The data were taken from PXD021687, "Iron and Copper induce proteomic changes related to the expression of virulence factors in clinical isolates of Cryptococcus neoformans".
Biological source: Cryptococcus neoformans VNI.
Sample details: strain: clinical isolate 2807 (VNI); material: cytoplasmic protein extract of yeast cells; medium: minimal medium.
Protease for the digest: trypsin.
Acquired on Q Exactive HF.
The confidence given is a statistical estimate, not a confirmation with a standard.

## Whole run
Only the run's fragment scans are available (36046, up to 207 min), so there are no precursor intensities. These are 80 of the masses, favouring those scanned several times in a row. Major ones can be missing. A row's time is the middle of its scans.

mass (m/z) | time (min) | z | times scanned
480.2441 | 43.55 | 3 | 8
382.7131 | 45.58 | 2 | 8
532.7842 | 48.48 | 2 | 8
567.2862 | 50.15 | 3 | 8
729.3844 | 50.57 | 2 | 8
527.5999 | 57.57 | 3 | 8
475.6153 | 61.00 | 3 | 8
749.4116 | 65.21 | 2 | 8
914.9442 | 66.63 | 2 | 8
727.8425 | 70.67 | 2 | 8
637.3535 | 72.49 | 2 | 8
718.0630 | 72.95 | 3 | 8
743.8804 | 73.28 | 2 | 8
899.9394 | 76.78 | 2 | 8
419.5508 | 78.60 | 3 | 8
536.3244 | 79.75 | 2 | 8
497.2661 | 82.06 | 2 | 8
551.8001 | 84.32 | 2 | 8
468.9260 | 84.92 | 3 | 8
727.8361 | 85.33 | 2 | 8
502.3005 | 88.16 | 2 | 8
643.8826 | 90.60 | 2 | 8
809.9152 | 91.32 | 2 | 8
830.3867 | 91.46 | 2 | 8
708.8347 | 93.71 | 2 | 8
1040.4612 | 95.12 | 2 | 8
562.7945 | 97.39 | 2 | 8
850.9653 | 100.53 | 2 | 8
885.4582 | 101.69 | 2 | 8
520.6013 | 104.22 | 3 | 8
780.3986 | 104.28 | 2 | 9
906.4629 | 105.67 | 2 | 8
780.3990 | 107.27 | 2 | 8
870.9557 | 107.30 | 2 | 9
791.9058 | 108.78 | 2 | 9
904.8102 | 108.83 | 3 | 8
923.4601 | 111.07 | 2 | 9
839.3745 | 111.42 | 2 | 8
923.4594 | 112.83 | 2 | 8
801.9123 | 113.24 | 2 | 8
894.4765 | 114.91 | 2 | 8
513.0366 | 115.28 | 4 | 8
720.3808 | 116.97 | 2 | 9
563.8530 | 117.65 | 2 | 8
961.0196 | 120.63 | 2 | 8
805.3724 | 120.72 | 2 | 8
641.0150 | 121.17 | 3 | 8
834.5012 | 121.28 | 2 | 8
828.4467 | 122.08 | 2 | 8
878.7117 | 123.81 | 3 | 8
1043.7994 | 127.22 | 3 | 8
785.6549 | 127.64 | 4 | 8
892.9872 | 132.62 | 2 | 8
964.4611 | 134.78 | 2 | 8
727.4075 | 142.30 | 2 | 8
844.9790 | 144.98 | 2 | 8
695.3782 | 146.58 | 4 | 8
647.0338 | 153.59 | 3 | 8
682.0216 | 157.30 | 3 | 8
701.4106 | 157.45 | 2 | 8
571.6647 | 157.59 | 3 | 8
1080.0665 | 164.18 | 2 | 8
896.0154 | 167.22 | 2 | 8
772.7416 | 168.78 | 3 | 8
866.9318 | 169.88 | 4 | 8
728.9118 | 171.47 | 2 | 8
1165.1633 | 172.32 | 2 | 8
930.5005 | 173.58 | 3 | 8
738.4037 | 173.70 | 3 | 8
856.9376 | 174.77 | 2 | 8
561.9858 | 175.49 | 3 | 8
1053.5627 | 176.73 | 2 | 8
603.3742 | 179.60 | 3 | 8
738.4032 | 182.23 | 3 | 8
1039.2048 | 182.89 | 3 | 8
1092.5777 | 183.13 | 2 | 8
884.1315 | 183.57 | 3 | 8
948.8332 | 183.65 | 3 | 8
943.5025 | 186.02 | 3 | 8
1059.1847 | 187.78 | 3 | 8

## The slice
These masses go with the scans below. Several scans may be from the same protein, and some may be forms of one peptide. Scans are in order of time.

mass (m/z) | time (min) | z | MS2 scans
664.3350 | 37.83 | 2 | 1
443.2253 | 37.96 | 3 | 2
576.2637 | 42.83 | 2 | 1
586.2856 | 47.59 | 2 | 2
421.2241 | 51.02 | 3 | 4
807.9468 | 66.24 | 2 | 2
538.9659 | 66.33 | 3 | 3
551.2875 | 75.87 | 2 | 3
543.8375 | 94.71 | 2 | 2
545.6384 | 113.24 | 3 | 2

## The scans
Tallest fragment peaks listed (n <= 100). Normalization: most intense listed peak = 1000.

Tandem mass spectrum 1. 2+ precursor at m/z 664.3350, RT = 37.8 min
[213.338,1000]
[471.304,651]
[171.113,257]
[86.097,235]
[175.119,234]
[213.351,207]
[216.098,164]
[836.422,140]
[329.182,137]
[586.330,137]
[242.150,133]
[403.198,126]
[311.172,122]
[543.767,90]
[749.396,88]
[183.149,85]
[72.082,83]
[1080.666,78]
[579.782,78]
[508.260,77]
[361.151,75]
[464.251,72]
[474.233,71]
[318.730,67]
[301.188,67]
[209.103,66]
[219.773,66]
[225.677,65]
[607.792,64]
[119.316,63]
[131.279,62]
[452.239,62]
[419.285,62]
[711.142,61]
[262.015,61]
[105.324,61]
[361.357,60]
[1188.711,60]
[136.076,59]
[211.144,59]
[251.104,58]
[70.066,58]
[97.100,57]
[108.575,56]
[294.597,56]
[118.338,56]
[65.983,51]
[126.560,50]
Proposed sequence: LGASYSYDPAKR (99%)
Peak annotations: y1 = 175.119, y4 = 471.304, y5 = 586.330, y6 = 749.396, y7 = 836.422, y9++ = 543.767, y11++ = 607.792, b2 = 171.113, b3 = 242.150, b4 = 329.182, b4-H2O = 311.172, b5-H2O = 474.233, a4 = 301.188, internal GAS = 216.098, internal SY = 251.104, immonium P = 70.066, immonium L/I = 86.097, immonium Y = 136.076

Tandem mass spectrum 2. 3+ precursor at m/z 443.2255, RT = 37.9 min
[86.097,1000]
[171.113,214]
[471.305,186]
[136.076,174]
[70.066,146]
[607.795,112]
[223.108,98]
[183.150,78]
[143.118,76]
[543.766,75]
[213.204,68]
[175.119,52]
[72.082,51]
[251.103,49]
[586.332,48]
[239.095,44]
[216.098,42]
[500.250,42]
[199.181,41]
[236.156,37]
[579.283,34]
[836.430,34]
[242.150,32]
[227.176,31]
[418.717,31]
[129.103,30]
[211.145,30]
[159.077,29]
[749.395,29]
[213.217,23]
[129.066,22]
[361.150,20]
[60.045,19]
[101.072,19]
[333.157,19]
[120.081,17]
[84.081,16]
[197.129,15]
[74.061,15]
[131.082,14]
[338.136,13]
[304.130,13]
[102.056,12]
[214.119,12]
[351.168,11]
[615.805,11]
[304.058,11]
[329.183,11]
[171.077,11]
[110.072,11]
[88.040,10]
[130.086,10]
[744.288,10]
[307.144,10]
The same neutral mass as scan 1, at another charge and at about the same time. Shared peaks include scan 1's b4, y1, y4, y5, y6, y7, y9++ and y11++.
Proposed sequence: LGASYSYDPAKR (99%)
Peak annotations: y1 = 175.119, y4 = 471.305, y4++ = 236.156, y5 = 586.332, y6 = 749.395, y7 = 836.430, y7++ = 418.717, y8++ = 500.250, y9++ = 543.766, y11++ = 607.795, b2 = 171.113, b3 = 242.150, b4 = 329.183, b6 = 579.283, a2 = 143.118, internal GA-CO = 101.072, internal GA = 129.066, internal AS-CO = 131.082, internal AS = 159.077, internal GAS = 216.098, internal SY-CO = 223.108, internal SY = 251.103, internal SYS = 338.136, immonium S = 60.045, immonium P = 70.066, immonium K-NH3 = 84.081, immonium L/I = 86.097, immonium D = 88.040, immonium Y = 136.076

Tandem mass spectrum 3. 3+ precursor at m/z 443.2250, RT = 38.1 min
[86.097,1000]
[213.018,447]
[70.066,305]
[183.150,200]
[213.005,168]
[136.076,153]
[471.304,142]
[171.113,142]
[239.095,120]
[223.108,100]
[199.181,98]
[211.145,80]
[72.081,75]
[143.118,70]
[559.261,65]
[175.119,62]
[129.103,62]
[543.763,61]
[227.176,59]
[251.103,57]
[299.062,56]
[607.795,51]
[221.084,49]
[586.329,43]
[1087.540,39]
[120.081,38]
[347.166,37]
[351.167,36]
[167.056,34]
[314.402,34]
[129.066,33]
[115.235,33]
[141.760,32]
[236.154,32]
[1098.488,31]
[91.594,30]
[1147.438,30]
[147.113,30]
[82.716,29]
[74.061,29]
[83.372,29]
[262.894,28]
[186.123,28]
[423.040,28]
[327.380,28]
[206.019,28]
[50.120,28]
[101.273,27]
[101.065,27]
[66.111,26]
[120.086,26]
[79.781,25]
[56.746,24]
The same precursor as scan 2 and at about the same time. Shared peaks include scan 2's b2, y1, y4, y4++, y5, y9++ and y11++.
Proposed sequence: LGASYSYDPAKR (98%)
Peak annotations: y1 = 175.119, y4 = 471.304, y4++ = 236.154, y5 = 586.329, y9++ = 543.763, y11++ = 607.795, b2 = 171.113, a2 = 143.118, internal GA = 129.066, internal SY-CO = 223.108, internal SY = 251.103, immonium P = 70.066, immonium L/I = 86.097, immonium Y = 136.076

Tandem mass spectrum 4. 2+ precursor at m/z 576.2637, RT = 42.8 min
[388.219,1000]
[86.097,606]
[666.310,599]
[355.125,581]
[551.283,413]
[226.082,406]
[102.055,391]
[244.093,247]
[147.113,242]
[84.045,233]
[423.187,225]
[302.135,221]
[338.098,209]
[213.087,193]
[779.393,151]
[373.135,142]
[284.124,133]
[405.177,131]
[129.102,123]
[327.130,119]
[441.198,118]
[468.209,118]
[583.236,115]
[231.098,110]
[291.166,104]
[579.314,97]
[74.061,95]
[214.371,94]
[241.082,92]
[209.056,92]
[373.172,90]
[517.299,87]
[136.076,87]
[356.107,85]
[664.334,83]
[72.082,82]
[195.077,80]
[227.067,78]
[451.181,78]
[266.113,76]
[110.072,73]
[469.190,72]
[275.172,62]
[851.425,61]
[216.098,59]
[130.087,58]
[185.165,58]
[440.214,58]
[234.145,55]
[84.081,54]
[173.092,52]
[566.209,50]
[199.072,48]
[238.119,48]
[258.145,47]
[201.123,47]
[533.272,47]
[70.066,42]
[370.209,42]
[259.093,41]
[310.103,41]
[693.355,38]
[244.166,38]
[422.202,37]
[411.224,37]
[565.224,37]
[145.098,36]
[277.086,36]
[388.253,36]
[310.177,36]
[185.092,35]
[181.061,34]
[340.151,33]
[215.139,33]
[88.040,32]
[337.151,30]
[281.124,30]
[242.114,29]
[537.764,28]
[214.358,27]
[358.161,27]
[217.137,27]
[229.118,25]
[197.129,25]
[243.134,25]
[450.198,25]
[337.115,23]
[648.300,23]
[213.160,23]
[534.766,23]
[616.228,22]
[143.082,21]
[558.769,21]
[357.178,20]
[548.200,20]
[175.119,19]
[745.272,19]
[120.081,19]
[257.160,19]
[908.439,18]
Proposed sequence: ENELDYPGSK (99%)
Peak annotations: y1 = 147.113, y2 = 234.145, y3 = 291.166, y4 = 388.219, y5 = 551.283, y6 = 666.310, y7 = 779.393, y8 = 908.439, b2 = 244.093, b3 = 373.135, y1-H2O = 129.102, y1-NH3 = 130.087, y4-H2O = 370.209, y5-H2O = 533.272, y6-H2O = 648.300, b2-H2O = 226.082, b2-NH3 = 227.067, b3-H2O = 355.125, b3-NH3 = 356.107, b4-H2O = 468.209, b4-NH3 = 469.190, b5-H2O = 583.236, a1 = 102.055, a2 = 216.098, internal LD-CO = 201.123, internal EL-CO = 215.139, internal LD = 229.118, internal PGS = 242.114, internal EL = 243.134, internal ELD-H2O = 340.151, internal NEL = 357.178, internal ELD = 358.161, internal YPGS = 405.177, immonium P = 70.066, immonium E-H2O = 84.045, immonium K-NH3 = 84.081, immonium L/I = 86.097, immonium D = 88.040, immonium Y = 136.076

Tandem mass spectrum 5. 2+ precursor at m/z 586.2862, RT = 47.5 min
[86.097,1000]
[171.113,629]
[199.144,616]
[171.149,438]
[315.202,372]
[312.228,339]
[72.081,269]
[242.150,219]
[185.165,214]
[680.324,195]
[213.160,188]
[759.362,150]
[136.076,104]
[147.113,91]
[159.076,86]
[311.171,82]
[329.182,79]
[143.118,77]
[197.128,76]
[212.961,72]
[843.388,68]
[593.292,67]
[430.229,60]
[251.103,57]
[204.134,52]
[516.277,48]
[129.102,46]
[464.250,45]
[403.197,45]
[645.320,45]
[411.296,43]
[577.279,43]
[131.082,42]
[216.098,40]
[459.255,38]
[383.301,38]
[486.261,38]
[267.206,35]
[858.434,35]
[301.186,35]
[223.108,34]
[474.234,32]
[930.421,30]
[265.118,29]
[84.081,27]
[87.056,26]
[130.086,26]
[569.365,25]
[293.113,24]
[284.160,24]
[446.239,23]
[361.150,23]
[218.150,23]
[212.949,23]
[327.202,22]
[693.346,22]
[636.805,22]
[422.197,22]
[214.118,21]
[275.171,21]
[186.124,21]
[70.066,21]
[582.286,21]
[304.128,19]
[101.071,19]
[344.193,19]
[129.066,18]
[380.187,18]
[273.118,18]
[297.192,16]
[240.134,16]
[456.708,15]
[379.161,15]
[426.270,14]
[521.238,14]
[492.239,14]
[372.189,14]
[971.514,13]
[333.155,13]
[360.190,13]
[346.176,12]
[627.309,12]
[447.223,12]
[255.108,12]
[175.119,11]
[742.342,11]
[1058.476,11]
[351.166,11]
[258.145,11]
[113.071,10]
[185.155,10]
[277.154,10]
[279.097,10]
Compared with scan 3, this peptide measures about 156.10 Da lighter. The peaks in common include that scan's b2. Moved by the same mass: scan 3's y4 to 315.202 (y3 here), y5 to 430.229 (y4 here).
Proposed sequence: LGASYSYDPAK (99%)
Peak annotations: y1 = 147.113, y2 = 218.150, y3 = 315.202, y4 = 430.229, y5 = 593.292, y6 = 680.324, y7 = 843.388, y7++ = 422.197, y8 = 930.421, y10 = 1058.476, b2 = 171.113, b3 = 242.150, b4 = 329.182, b7 = 742.342, y1-H2O = 129.102, y1-NH3 = 130.086, y3-H2O = 297.192, y8-H2O++ = 456.708, b4-H2O = 311.171, b5-H2O = 474.234, a2 = 143.118, a4 = 301.186, precursor-H2O++ = 577.279, internal GA-CO = 101.071, internal GA = 129.066, internal AS-CO = 131.082, internal AS = 159.076, internal GAS = 216.098, internal SY-CO = 223.108, internal SY = 251.103, internal YD = 279.097, internal GASY = 379.161, immonium P = 70.066, immonium K-NH3 = 84.081, immonium L/I = 86.097, immonium Y = 136.076
Likely also present: VVLVNEGPSAGK/2 at m/z 585.33, with b2 = 199.144, y2 = 204.134, y3 = 275.171, b3 = 312.228, b4 = 411.296, y5 = 459.255, y6 = 516.277, y7 = 645.320, y8 = 759.362, y9 = 858.434, y10 = 971.514

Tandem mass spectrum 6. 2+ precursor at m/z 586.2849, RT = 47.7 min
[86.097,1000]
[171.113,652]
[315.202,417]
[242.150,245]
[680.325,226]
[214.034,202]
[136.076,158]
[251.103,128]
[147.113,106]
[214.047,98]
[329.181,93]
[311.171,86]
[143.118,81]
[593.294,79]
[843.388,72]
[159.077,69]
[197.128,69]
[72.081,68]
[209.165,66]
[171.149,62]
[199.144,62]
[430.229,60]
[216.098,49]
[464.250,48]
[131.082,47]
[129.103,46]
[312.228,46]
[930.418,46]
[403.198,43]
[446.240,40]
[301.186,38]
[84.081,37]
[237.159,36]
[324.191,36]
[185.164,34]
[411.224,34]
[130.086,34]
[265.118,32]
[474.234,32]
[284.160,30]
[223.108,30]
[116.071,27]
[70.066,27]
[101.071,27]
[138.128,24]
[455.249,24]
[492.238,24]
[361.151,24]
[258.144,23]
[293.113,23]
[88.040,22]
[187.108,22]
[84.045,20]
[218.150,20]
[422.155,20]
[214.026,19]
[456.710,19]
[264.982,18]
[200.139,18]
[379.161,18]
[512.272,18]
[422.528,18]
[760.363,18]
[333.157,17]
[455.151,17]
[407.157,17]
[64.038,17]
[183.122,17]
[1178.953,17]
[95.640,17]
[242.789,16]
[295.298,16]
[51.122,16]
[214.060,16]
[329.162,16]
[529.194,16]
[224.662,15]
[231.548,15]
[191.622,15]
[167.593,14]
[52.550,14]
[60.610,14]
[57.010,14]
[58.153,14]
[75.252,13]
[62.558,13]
Same precursor as scan 5 and at about the same time. The peaks in common include scan 5's y1, y2, y3, y4, y5, y6, y7 and y8.
Proposed sequence: LGASYSYDPAK (99%)
Peak annotations: y1 = 147.113, y2 = 218.150, y3 = 315.202, y4 = 430.229, y5 = 593.294, y6 = 680.325, y7 = 843.388, y8 = 930.418, b2 = 171.113, b3 = 242.150, b4 = 329.181, y1-H2O = 129.103, y1-NH3 = 130.086, y2-H2O = 200.139, y8-H2O++ = 456.710, b4-H2O = 311.171, b5-H2O = 474.234, a2 = 143.118, a4 = 301.186, internal AS-CO = 131.082, internal AS = 159.077, internal GAS = 216.098, internal SY-CO = 223.108, internal SY = 251.103, internal GASY = 379.161, internal YSYD = 529.194, immonium P = 70.066, immonium K-NH3 = 84.081, immonium L/I = 86.097, immonium D = 88.040, immonium Y = 136.076

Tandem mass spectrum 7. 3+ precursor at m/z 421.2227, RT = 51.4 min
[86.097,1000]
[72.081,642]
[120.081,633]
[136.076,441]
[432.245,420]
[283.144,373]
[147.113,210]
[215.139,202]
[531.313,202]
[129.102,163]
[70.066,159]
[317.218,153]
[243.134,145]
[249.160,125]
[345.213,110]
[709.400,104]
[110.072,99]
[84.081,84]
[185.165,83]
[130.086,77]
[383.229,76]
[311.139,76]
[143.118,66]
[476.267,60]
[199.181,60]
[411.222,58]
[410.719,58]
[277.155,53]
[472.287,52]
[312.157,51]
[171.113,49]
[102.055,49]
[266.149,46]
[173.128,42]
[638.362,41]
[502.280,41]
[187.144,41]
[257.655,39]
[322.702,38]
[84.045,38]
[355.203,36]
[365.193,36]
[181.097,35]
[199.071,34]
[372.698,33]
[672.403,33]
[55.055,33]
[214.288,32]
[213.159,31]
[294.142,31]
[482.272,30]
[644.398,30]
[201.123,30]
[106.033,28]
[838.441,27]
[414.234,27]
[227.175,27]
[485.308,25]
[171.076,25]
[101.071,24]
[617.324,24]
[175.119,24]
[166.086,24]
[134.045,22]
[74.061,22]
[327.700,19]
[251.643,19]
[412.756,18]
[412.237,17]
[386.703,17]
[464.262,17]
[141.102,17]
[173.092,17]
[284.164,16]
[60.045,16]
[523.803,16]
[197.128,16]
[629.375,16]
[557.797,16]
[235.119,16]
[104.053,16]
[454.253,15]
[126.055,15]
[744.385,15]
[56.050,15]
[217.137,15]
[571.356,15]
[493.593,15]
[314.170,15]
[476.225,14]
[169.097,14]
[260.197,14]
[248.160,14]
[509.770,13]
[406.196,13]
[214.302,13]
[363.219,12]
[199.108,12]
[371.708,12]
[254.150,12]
Proposed sequence: FYLEAGVHPTK (99%)
Peak annotations: y1 = 147.113, y1++ = 74.061, y2 = 248.160, y3 = 345.213, y4 = 482.272, y6 = 638.362, y7 = 709.400, y7++ = 355.203, y8 = 838.441, y9++ = 476.267, y10++ = 557.797, b2 = 311.139, y1-H2O = 129.102, y1-NH3 = 130.086, y4-H2O = 464.262, y8-H2O++ = 410.719, a2 = 283.144, internal PT-CO = 171.113, internal PT-H2O = 181.097, internal PT = 199.108, internal LE-CO = 215.139, internal HP = 235.119, internal LE = 243.134, internal YL-CO = 249.160, internal YL = 277.155, internal LEA = 314.170, internal AGVH = 365.193, internal YLE = 406.196, immonium P = 70.066, immonium V = 72.081, immonium E-H2O = 84.045, immonium K-NH3 = 84.081, immonium L/I = 86.097, immonium E = 102.055, immonium H = 110.072, immonium F = 120.081, immonium Y = 136.076, y8-H2O++ iso1 = 411.222

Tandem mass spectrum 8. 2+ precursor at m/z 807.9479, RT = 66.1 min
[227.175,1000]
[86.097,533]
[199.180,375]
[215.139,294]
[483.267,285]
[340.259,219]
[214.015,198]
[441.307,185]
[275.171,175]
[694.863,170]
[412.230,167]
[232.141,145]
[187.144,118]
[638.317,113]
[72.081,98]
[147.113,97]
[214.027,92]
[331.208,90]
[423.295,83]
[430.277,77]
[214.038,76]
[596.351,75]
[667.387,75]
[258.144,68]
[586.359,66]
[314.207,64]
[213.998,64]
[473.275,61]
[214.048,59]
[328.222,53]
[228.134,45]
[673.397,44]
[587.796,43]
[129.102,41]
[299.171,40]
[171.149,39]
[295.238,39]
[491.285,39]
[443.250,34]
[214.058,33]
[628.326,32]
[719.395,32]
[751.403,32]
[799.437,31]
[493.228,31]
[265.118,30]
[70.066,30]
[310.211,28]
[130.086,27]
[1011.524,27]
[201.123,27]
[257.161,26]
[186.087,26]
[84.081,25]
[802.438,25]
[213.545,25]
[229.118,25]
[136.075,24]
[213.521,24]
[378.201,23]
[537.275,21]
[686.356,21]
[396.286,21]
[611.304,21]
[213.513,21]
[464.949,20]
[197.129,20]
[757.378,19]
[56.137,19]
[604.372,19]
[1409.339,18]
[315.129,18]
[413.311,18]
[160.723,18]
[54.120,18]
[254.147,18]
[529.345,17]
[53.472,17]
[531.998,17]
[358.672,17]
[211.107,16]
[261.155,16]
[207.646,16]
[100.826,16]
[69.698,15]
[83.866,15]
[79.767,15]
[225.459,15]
Proposed sequence: LLITYDTQAIAHQK (99%)
Peak annotations: y1 = 147.113, y2 = 275.171, y3 = 412.230, y4 = 483.267, y5 = 596.351, y6 = 667.387, y9 = 1011.524, y10++ = 587.796, y11++ = 638.317, y12++ = 694.863, y13++ = 751.403, b2 = 227.175, b3 = 340.259, b4 = 441.307, b5 = 604.372, b6 = 719.395, y1-H2O = 129.102, y1-NH3 = 130.086, y2-H2O = 257.161, y2-NH3 = 258.144, b4-H2O = 423.295, b5-H2O = 586.359, b7-H2O = 802.438, a2 = 199.180, a4 = 413.311, precursor-NH3++ = 799.437, internal IT-CO = 187.144, internal IT-H2O = 197.129, internal IT = 215.139, internal TY = 265.118, internal LIT-H2O = 310.211, internal LIT = 328.222, internal ITY = 378.201, internal LITY = 491.285, internal ITYD = 493.228, immonium K-NH3 = 84.081, immonium L/I = 86.097, immonium Y = 136.075

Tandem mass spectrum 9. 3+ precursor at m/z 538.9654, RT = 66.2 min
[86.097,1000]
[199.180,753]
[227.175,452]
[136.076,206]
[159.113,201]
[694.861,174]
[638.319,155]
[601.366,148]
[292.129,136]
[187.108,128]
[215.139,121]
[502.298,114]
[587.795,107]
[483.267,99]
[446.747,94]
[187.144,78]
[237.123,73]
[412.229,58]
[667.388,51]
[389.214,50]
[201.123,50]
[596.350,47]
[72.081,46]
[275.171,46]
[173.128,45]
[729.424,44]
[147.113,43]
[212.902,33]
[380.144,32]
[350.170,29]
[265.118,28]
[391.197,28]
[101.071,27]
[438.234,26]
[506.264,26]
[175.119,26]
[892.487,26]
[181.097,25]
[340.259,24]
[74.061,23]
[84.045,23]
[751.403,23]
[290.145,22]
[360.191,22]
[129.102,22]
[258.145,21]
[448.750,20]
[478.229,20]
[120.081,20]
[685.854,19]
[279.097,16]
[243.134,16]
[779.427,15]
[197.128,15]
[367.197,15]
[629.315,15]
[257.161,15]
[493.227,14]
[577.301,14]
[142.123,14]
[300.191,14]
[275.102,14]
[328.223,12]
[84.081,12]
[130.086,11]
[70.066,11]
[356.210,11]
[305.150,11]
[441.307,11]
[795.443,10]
Same neutral mass as scan 8, at another charge and at about the same time. The peaks in common include scan 8's y3, y4, y5, y6, y10++, y11++, y12++ and y13++.
Proposed sequence: LLITYDTQAIAHQK (99%)
Peak annotations: y1 = 147.113, y1++ = 74.061, y2 = 275.171, y3 = 412.229, y4 = 483.267, y5 = 596.350, y6 = 667.388, y7 = 795.443, y8++ = 448.750, y9++ = 506.264, y10++ = 587.795, y11++ = 638.319, y12++ = 694.861, y13++ = 751.403, b2 = 227.175, b3 = 340.259, b4 = 441.307, y1-H2O = 129.102, y1-NH3 = 130.086, y2-H2O = 257.161, y2-NH3 = 258.145, y11-H2O++ = 629.315, y12-H2O++ = 685.854, a2 = 199.180, internal IT-CO = 187.144, internal IT-H2O = 197.128, internal IT = 215.139, internal TY-CO = 237.123, internal TY = 265.118, internal YD = 279.097, internal LIT = 328.223, internal TYD = 380.144, internal ITYD = 493.227, immonium Q-NH3 = 84.045, immonium K-NH3 = 84.081, immonium L/I = 86.097, immonium Q = 101.071, immonium Y = 136.076
Likely also present: SVYQVIVDR/2 at m/z 539.80, with y1 = 175.119, b2 = 187.108, y2 = 290.145, b3 = 350.170, y3 = 389.214, b4 = 478.229, y4 = 502.298, b5 = 577.301, y5 = 601.366, y6 = 729.424, y7 = 892.487

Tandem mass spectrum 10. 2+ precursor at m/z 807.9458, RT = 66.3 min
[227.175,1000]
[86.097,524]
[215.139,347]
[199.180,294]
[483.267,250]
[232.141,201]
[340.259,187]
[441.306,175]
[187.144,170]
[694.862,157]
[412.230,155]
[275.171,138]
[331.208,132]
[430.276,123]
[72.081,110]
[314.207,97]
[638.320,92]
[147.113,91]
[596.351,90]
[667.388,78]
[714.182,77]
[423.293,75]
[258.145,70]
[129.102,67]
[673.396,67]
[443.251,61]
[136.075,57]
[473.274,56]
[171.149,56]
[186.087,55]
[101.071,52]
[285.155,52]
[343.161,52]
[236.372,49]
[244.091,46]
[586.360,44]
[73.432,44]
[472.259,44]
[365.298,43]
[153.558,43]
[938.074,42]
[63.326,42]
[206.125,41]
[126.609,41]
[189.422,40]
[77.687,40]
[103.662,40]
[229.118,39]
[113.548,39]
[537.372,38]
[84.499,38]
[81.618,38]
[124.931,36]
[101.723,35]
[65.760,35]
Same neutral mass as scan 9, in a different charge state and at about the same time. The peaks in common include scan 9's y1, y2, y3, y4, y5, y6, y11++ and y12++.
Proposed sequence: LLITYDTQAIAHQK (99%)
Peak annotations: y1 = 147.113, y2 = 275.171, y3 = 412.230, y4 = 483.267, y5 = 596.351, y6 = 667.388, y11++ = 638.320, y12++ = 694.862, b2 = 227.175, b3 = 340.259, b4 = 441.306, y1-H2O = 129.102, y2-NH3 = 258.145, b4-H2O = 423.293, b5-H2O = 586.360, a2 = 199.180, internal IT-CO = 187.144, internal IT = 215.139, immonium L/I = 86.097, immonium Q = 101.071, immonium Y = 136.075

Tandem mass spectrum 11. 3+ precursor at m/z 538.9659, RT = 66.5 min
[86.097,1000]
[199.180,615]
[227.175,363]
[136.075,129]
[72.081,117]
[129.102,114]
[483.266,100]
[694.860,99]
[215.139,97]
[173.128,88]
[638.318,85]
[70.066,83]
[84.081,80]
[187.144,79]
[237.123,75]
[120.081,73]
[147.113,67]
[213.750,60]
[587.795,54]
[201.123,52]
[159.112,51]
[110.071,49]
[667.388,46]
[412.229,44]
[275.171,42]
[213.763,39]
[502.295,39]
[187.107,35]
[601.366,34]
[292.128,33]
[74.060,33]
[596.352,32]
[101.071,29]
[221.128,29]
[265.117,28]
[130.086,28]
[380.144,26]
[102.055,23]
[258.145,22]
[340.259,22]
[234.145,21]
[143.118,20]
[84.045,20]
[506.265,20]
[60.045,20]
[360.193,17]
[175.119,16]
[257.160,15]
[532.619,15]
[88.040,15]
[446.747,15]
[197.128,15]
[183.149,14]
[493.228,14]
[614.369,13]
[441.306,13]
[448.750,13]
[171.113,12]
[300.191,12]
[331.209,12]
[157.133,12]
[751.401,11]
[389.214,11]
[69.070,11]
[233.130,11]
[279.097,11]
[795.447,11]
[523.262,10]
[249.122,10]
Same neutral mass as scan 10, in a different charge state and at about the same time. Recurring here: scan 10's y1, y2, y3, y4, y5, y6, y11++ and y12++.
Proposed sequence: LLITYDTQAIAHQK (99%)
Peak annotations: y1 = 147.113, y1++ = 74.060, y2 = 275.171, y3 = 412.229, y4 = 483.266, y5 = 596.352, y6 = 667.388, y7 = 795.447, y8++ = 448.750, y9++ = 506.265, y10++ = 587.795, y11++ = 638.318, y12++ = 694.860, y13++ = 751.401, b2 = 227.175, b3 = 340.259, b4 = 441.306, y1-H2O = 129.102, y1-NH3 = 130.086, y2-H2O = 257.160, y2-NH3 = 258.145, a2 = 199.180, internal IT-CO = 187.144, internal IT-H2O = 197.128, internal IT = 215.139, internal TY-CO = 237.123, internal TY = 265.117, internal YD = 279.097, internal TYD = 380.144, internal ITYD = 493.228, immonium Q-NH3 = 84.045, immonium K-NH3 = 84.081, immonium L/I = 86.097, immonium D = 88.040, immonium Q = 101.071, immonium H = 110.071, immonium Y = 136.075

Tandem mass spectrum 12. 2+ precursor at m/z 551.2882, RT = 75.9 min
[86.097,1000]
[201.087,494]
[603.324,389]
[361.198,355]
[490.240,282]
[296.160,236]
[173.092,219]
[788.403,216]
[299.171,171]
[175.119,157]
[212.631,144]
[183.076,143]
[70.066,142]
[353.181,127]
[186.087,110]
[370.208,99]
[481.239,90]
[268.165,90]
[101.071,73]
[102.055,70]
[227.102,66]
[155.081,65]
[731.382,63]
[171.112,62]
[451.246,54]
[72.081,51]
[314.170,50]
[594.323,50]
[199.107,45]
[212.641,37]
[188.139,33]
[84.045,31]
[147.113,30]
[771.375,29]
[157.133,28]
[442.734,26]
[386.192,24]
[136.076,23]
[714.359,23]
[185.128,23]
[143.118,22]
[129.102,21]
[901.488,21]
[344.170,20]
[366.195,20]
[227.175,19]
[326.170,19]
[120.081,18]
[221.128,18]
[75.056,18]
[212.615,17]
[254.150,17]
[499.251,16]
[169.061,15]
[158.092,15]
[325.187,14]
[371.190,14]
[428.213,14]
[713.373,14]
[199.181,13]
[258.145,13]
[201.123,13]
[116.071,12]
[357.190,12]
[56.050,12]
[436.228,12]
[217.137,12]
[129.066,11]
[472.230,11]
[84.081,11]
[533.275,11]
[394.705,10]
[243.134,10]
Proposed sequence: EALGQLEWR (99%)
Peak annotations: y1 = 175.119, y2 = 361.198, y3 = 490.240, y4 = 603.324, y5 = 731.382, y5++ = 366.195, y6 = 788.403, y6++ = 394.705, y7 = 901.488, y7++ = 451.246, b2 = 201.087, b3 = 314.170, b4 = 371.190, b5 = 499.251, y1-NH3 = 158.092, y2-NH3 = 344.170, y3-H2O = 472.230, y5-H2O = 713.373, y5-NH3 = 714.359, y5-H2O++ = 357.190, y6-NH3 = 771.375, y6-NH3++ = 386.192, y7-NH3++ = 442.734, b2-H2O = 183.076, b3-H2O = 296.160, b4-H2O = 353.181, b5-H2O = 481.239, b6-H2O = 594.323, a1 = 102.055, a2 = 173.092, internal LG-CO = 143.118, internal AL-CO = 157.133, internal LG = 171.112, internal AL = 185.128, internal GQ = 186.087, internal LE = 243.134, internal LGQ = 299.171, internal ALGQ = 370.208, internal GQLE = 428.213, immonium E-H2O = 84.045, immonium L/I = 86.097, immonium Q = 101.071

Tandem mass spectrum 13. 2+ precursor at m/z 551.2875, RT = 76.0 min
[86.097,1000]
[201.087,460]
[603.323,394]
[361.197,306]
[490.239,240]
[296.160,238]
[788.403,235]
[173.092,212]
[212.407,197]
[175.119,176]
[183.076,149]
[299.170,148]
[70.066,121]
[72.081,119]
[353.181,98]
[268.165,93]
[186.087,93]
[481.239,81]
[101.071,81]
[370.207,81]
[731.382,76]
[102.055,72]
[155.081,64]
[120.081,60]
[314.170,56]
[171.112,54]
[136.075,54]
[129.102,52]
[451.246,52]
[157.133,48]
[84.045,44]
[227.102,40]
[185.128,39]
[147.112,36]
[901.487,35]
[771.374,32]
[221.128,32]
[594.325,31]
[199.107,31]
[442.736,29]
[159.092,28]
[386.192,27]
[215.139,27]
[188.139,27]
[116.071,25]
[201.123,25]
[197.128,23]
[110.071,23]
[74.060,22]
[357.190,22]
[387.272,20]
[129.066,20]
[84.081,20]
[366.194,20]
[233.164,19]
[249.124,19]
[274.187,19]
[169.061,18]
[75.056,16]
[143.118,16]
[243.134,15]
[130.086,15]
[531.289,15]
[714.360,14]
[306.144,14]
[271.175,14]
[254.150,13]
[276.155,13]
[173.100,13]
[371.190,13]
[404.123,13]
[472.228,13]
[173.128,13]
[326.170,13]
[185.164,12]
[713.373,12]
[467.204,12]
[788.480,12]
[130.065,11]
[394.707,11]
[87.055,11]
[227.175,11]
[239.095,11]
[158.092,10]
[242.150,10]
Same precursor as scan 12 and at about the same time. Shared peaks include that scan's y3, y4, y5, y5++, y6, y6++, y7 and y7++.
Proposed sequence: EALGQLEWR (99%)
Peak annotations: y1 = 175.119, y2 = 361.197, y3 = 490.239, y4 = 603.323, y5 = 731.382, y5++ = 366.194, y6 = 788.403, y6++ = 394.707, y7 = 901.487, y7++ = 451.246, b2 = 201.087, b3 = 314.170, b4 = 371.190, y1-NH3 = 158.092, y3-H2O = 472.228, y5-H2O = 713.373, y5-NH3 = 714.360, y5-H2O++ = 357.190, y6-NH3 = 771.374, y6-NH3++ = 386.192, y7-NH3++ = 442.736, b2-H2O = 183.076, b3-H2O = 296.160, b4-H2O = 353.181, b5-H2O = 481.239, b6-H2O = 594.325, a1 = 102.055, a2 = 173.092, internal LG-CO = 143.118, internal AL-CO = 157.133, internal LG = 171.112, internal AL = 185.128, internal GQ = 186.087, internal LE-CO = 215.139, internal QL = 242.150, internal LE = 243.134, internal LGQ = 299.170, internal ALGQ = 370.207, immonium E-H2O = 84.045, immonium L/I = 86.097, immonium Q = 101.071, immonium W = 159.092

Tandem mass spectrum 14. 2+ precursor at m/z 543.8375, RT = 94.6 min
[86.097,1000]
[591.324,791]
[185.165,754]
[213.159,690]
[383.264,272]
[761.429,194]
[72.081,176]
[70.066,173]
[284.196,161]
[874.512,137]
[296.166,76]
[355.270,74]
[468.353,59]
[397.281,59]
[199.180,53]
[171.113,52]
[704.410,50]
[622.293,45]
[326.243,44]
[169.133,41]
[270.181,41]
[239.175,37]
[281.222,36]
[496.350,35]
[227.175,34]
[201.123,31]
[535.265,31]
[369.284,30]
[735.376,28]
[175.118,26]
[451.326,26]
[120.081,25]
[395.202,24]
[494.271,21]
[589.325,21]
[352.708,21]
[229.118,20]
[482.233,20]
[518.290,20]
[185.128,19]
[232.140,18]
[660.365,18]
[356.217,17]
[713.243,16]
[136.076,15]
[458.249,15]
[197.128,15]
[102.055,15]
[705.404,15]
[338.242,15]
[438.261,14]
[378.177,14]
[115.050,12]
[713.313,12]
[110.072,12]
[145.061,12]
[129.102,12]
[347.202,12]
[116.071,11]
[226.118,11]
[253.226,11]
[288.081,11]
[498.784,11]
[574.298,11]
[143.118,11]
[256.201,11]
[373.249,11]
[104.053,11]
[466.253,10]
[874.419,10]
Proposed sequence: LVIGLPVYGR (99%)
Peak annotations: y1 = 175.118, y2 = 232.140, y3 = 395.202, y4 = 494.271, y5 = 591.324, y5++ = 296.166, y6 = 704.410, y6++ = 352.708, y7 = 761.429, y8 = 874.512, b2 = 213.159, b3 = 326.243, b4 = 383.264, b5 = 496.350, y3-NH3 = 378.177, y5-NH3 = 574.298, a2 = 185.165, a4 = 355.270, a5 = 468.353, internal IG-CO = 143.118, internal PV-CO = 169.133, internal IG = 171.113, internal PV = 197.128, internal VIG = 270.181, internal IGL = 284.196, immonium P = 70.066, immonium V = 72.081, immonium L/I = 86.097, immonium Y = 136.076
Likely also present: LIEVGPSPVLSGMATR/3 at m/z 542.97, with b2 = 227.175, y3 = 347.202, b3 = 356.217, y5 = 535.265, y6 = 622.293, y7 = 735.376

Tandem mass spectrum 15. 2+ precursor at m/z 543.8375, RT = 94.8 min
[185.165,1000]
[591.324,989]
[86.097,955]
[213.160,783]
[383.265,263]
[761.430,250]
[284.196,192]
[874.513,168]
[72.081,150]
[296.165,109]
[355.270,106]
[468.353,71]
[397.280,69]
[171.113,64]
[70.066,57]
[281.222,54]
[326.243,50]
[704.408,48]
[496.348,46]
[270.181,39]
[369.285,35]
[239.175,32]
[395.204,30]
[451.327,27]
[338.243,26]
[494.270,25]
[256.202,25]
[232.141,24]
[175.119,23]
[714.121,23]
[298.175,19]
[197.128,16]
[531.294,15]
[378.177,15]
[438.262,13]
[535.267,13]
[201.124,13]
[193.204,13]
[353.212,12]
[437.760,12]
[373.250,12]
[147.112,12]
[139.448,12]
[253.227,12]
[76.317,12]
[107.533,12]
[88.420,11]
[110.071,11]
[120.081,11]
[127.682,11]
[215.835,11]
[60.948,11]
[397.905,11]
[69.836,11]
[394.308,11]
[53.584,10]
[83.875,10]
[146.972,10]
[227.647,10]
The same precursor as scan 14 and at about the same time. The peaks in common include that scan's y2, y3, y4, y5, y5++, y6, y7 and y8.
Proposed sequence: LVIGLPVYGR (99%)
Peak annotations: y1 = 175.119, y2 = 232.141, y3 = 395.204, y4 = 494.270, y5 = 591.324, y5++ = 296.165, y6 = 704.408, y7 = 761.430, y8 = 874.513, y8++ = 437.760, b2 = 213.160, b3 = 326.243, b4 = 383.265, b5 = 496.348, y3-NH3 = 378.177, a2 = 185.165, a4 = 355.270, a5 = 468.353, internal IG = 171.113, internal PV = 197.128, internal VIG = 270.181, internal IGL = 284.196, immonium P = 70.066, immonium V = 72.081, immonium L/I = 86.097, y8++ iso1 = 438.262

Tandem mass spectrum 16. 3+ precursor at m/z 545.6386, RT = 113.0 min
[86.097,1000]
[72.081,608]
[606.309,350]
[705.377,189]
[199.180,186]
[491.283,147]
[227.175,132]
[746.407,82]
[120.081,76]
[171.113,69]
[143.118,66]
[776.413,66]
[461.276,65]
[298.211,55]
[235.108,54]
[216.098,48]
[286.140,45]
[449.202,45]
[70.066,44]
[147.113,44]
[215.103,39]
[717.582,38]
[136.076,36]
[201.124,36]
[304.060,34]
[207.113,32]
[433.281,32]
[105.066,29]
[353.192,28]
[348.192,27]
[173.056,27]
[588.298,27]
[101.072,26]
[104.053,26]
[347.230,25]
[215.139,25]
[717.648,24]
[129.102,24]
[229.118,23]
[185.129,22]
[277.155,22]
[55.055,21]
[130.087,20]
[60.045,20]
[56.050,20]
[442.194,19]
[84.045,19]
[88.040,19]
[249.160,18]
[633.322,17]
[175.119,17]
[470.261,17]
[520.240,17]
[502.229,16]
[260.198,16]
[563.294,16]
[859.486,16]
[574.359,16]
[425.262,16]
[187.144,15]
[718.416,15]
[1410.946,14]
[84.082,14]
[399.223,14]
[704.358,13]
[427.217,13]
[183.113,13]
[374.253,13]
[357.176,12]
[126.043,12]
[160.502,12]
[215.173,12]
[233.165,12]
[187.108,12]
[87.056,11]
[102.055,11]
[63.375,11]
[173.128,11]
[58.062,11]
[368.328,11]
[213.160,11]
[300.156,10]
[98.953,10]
Proposed sequence: no peptide assigned

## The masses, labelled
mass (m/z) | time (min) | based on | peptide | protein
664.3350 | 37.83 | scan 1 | LGASYSYDPAKR | chitinase (J9VT91)
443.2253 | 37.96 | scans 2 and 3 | LGASYSYDPAKR | chitinase (J9VT91)
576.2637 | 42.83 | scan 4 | ENELDYPGSK | chitinase (J9VT91)
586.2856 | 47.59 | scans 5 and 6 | LGASYSYDPAK | chitinase (J9VT91)
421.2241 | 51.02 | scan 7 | FYLEAGVHPTK | chitinase (J9VT91)
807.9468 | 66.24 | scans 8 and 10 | LLITYDTQAIAHQK | chitinase (J9VT91)
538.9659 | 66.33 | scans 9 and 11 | LLITYDTQAIAHQK | chitinase (J9VT91)
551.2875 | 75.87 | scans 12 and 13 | EALGQLEWR | chitinase (J9VT91)
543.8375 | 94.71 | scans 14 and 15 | LVIGLPVYGR | chitinase (J9VT91)
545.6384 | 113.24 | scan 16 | not assigned | -

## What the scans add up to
- Scans 1, 2, 3, 4, 5, 6, 7, 8, 9, 10, 11, 12, 13, 14 and 15: 7 peptides of chitinase (CNAG_03412, J9VT91). These scans cover residues 302-322, 365-390 and 425-443 of its 452 residues.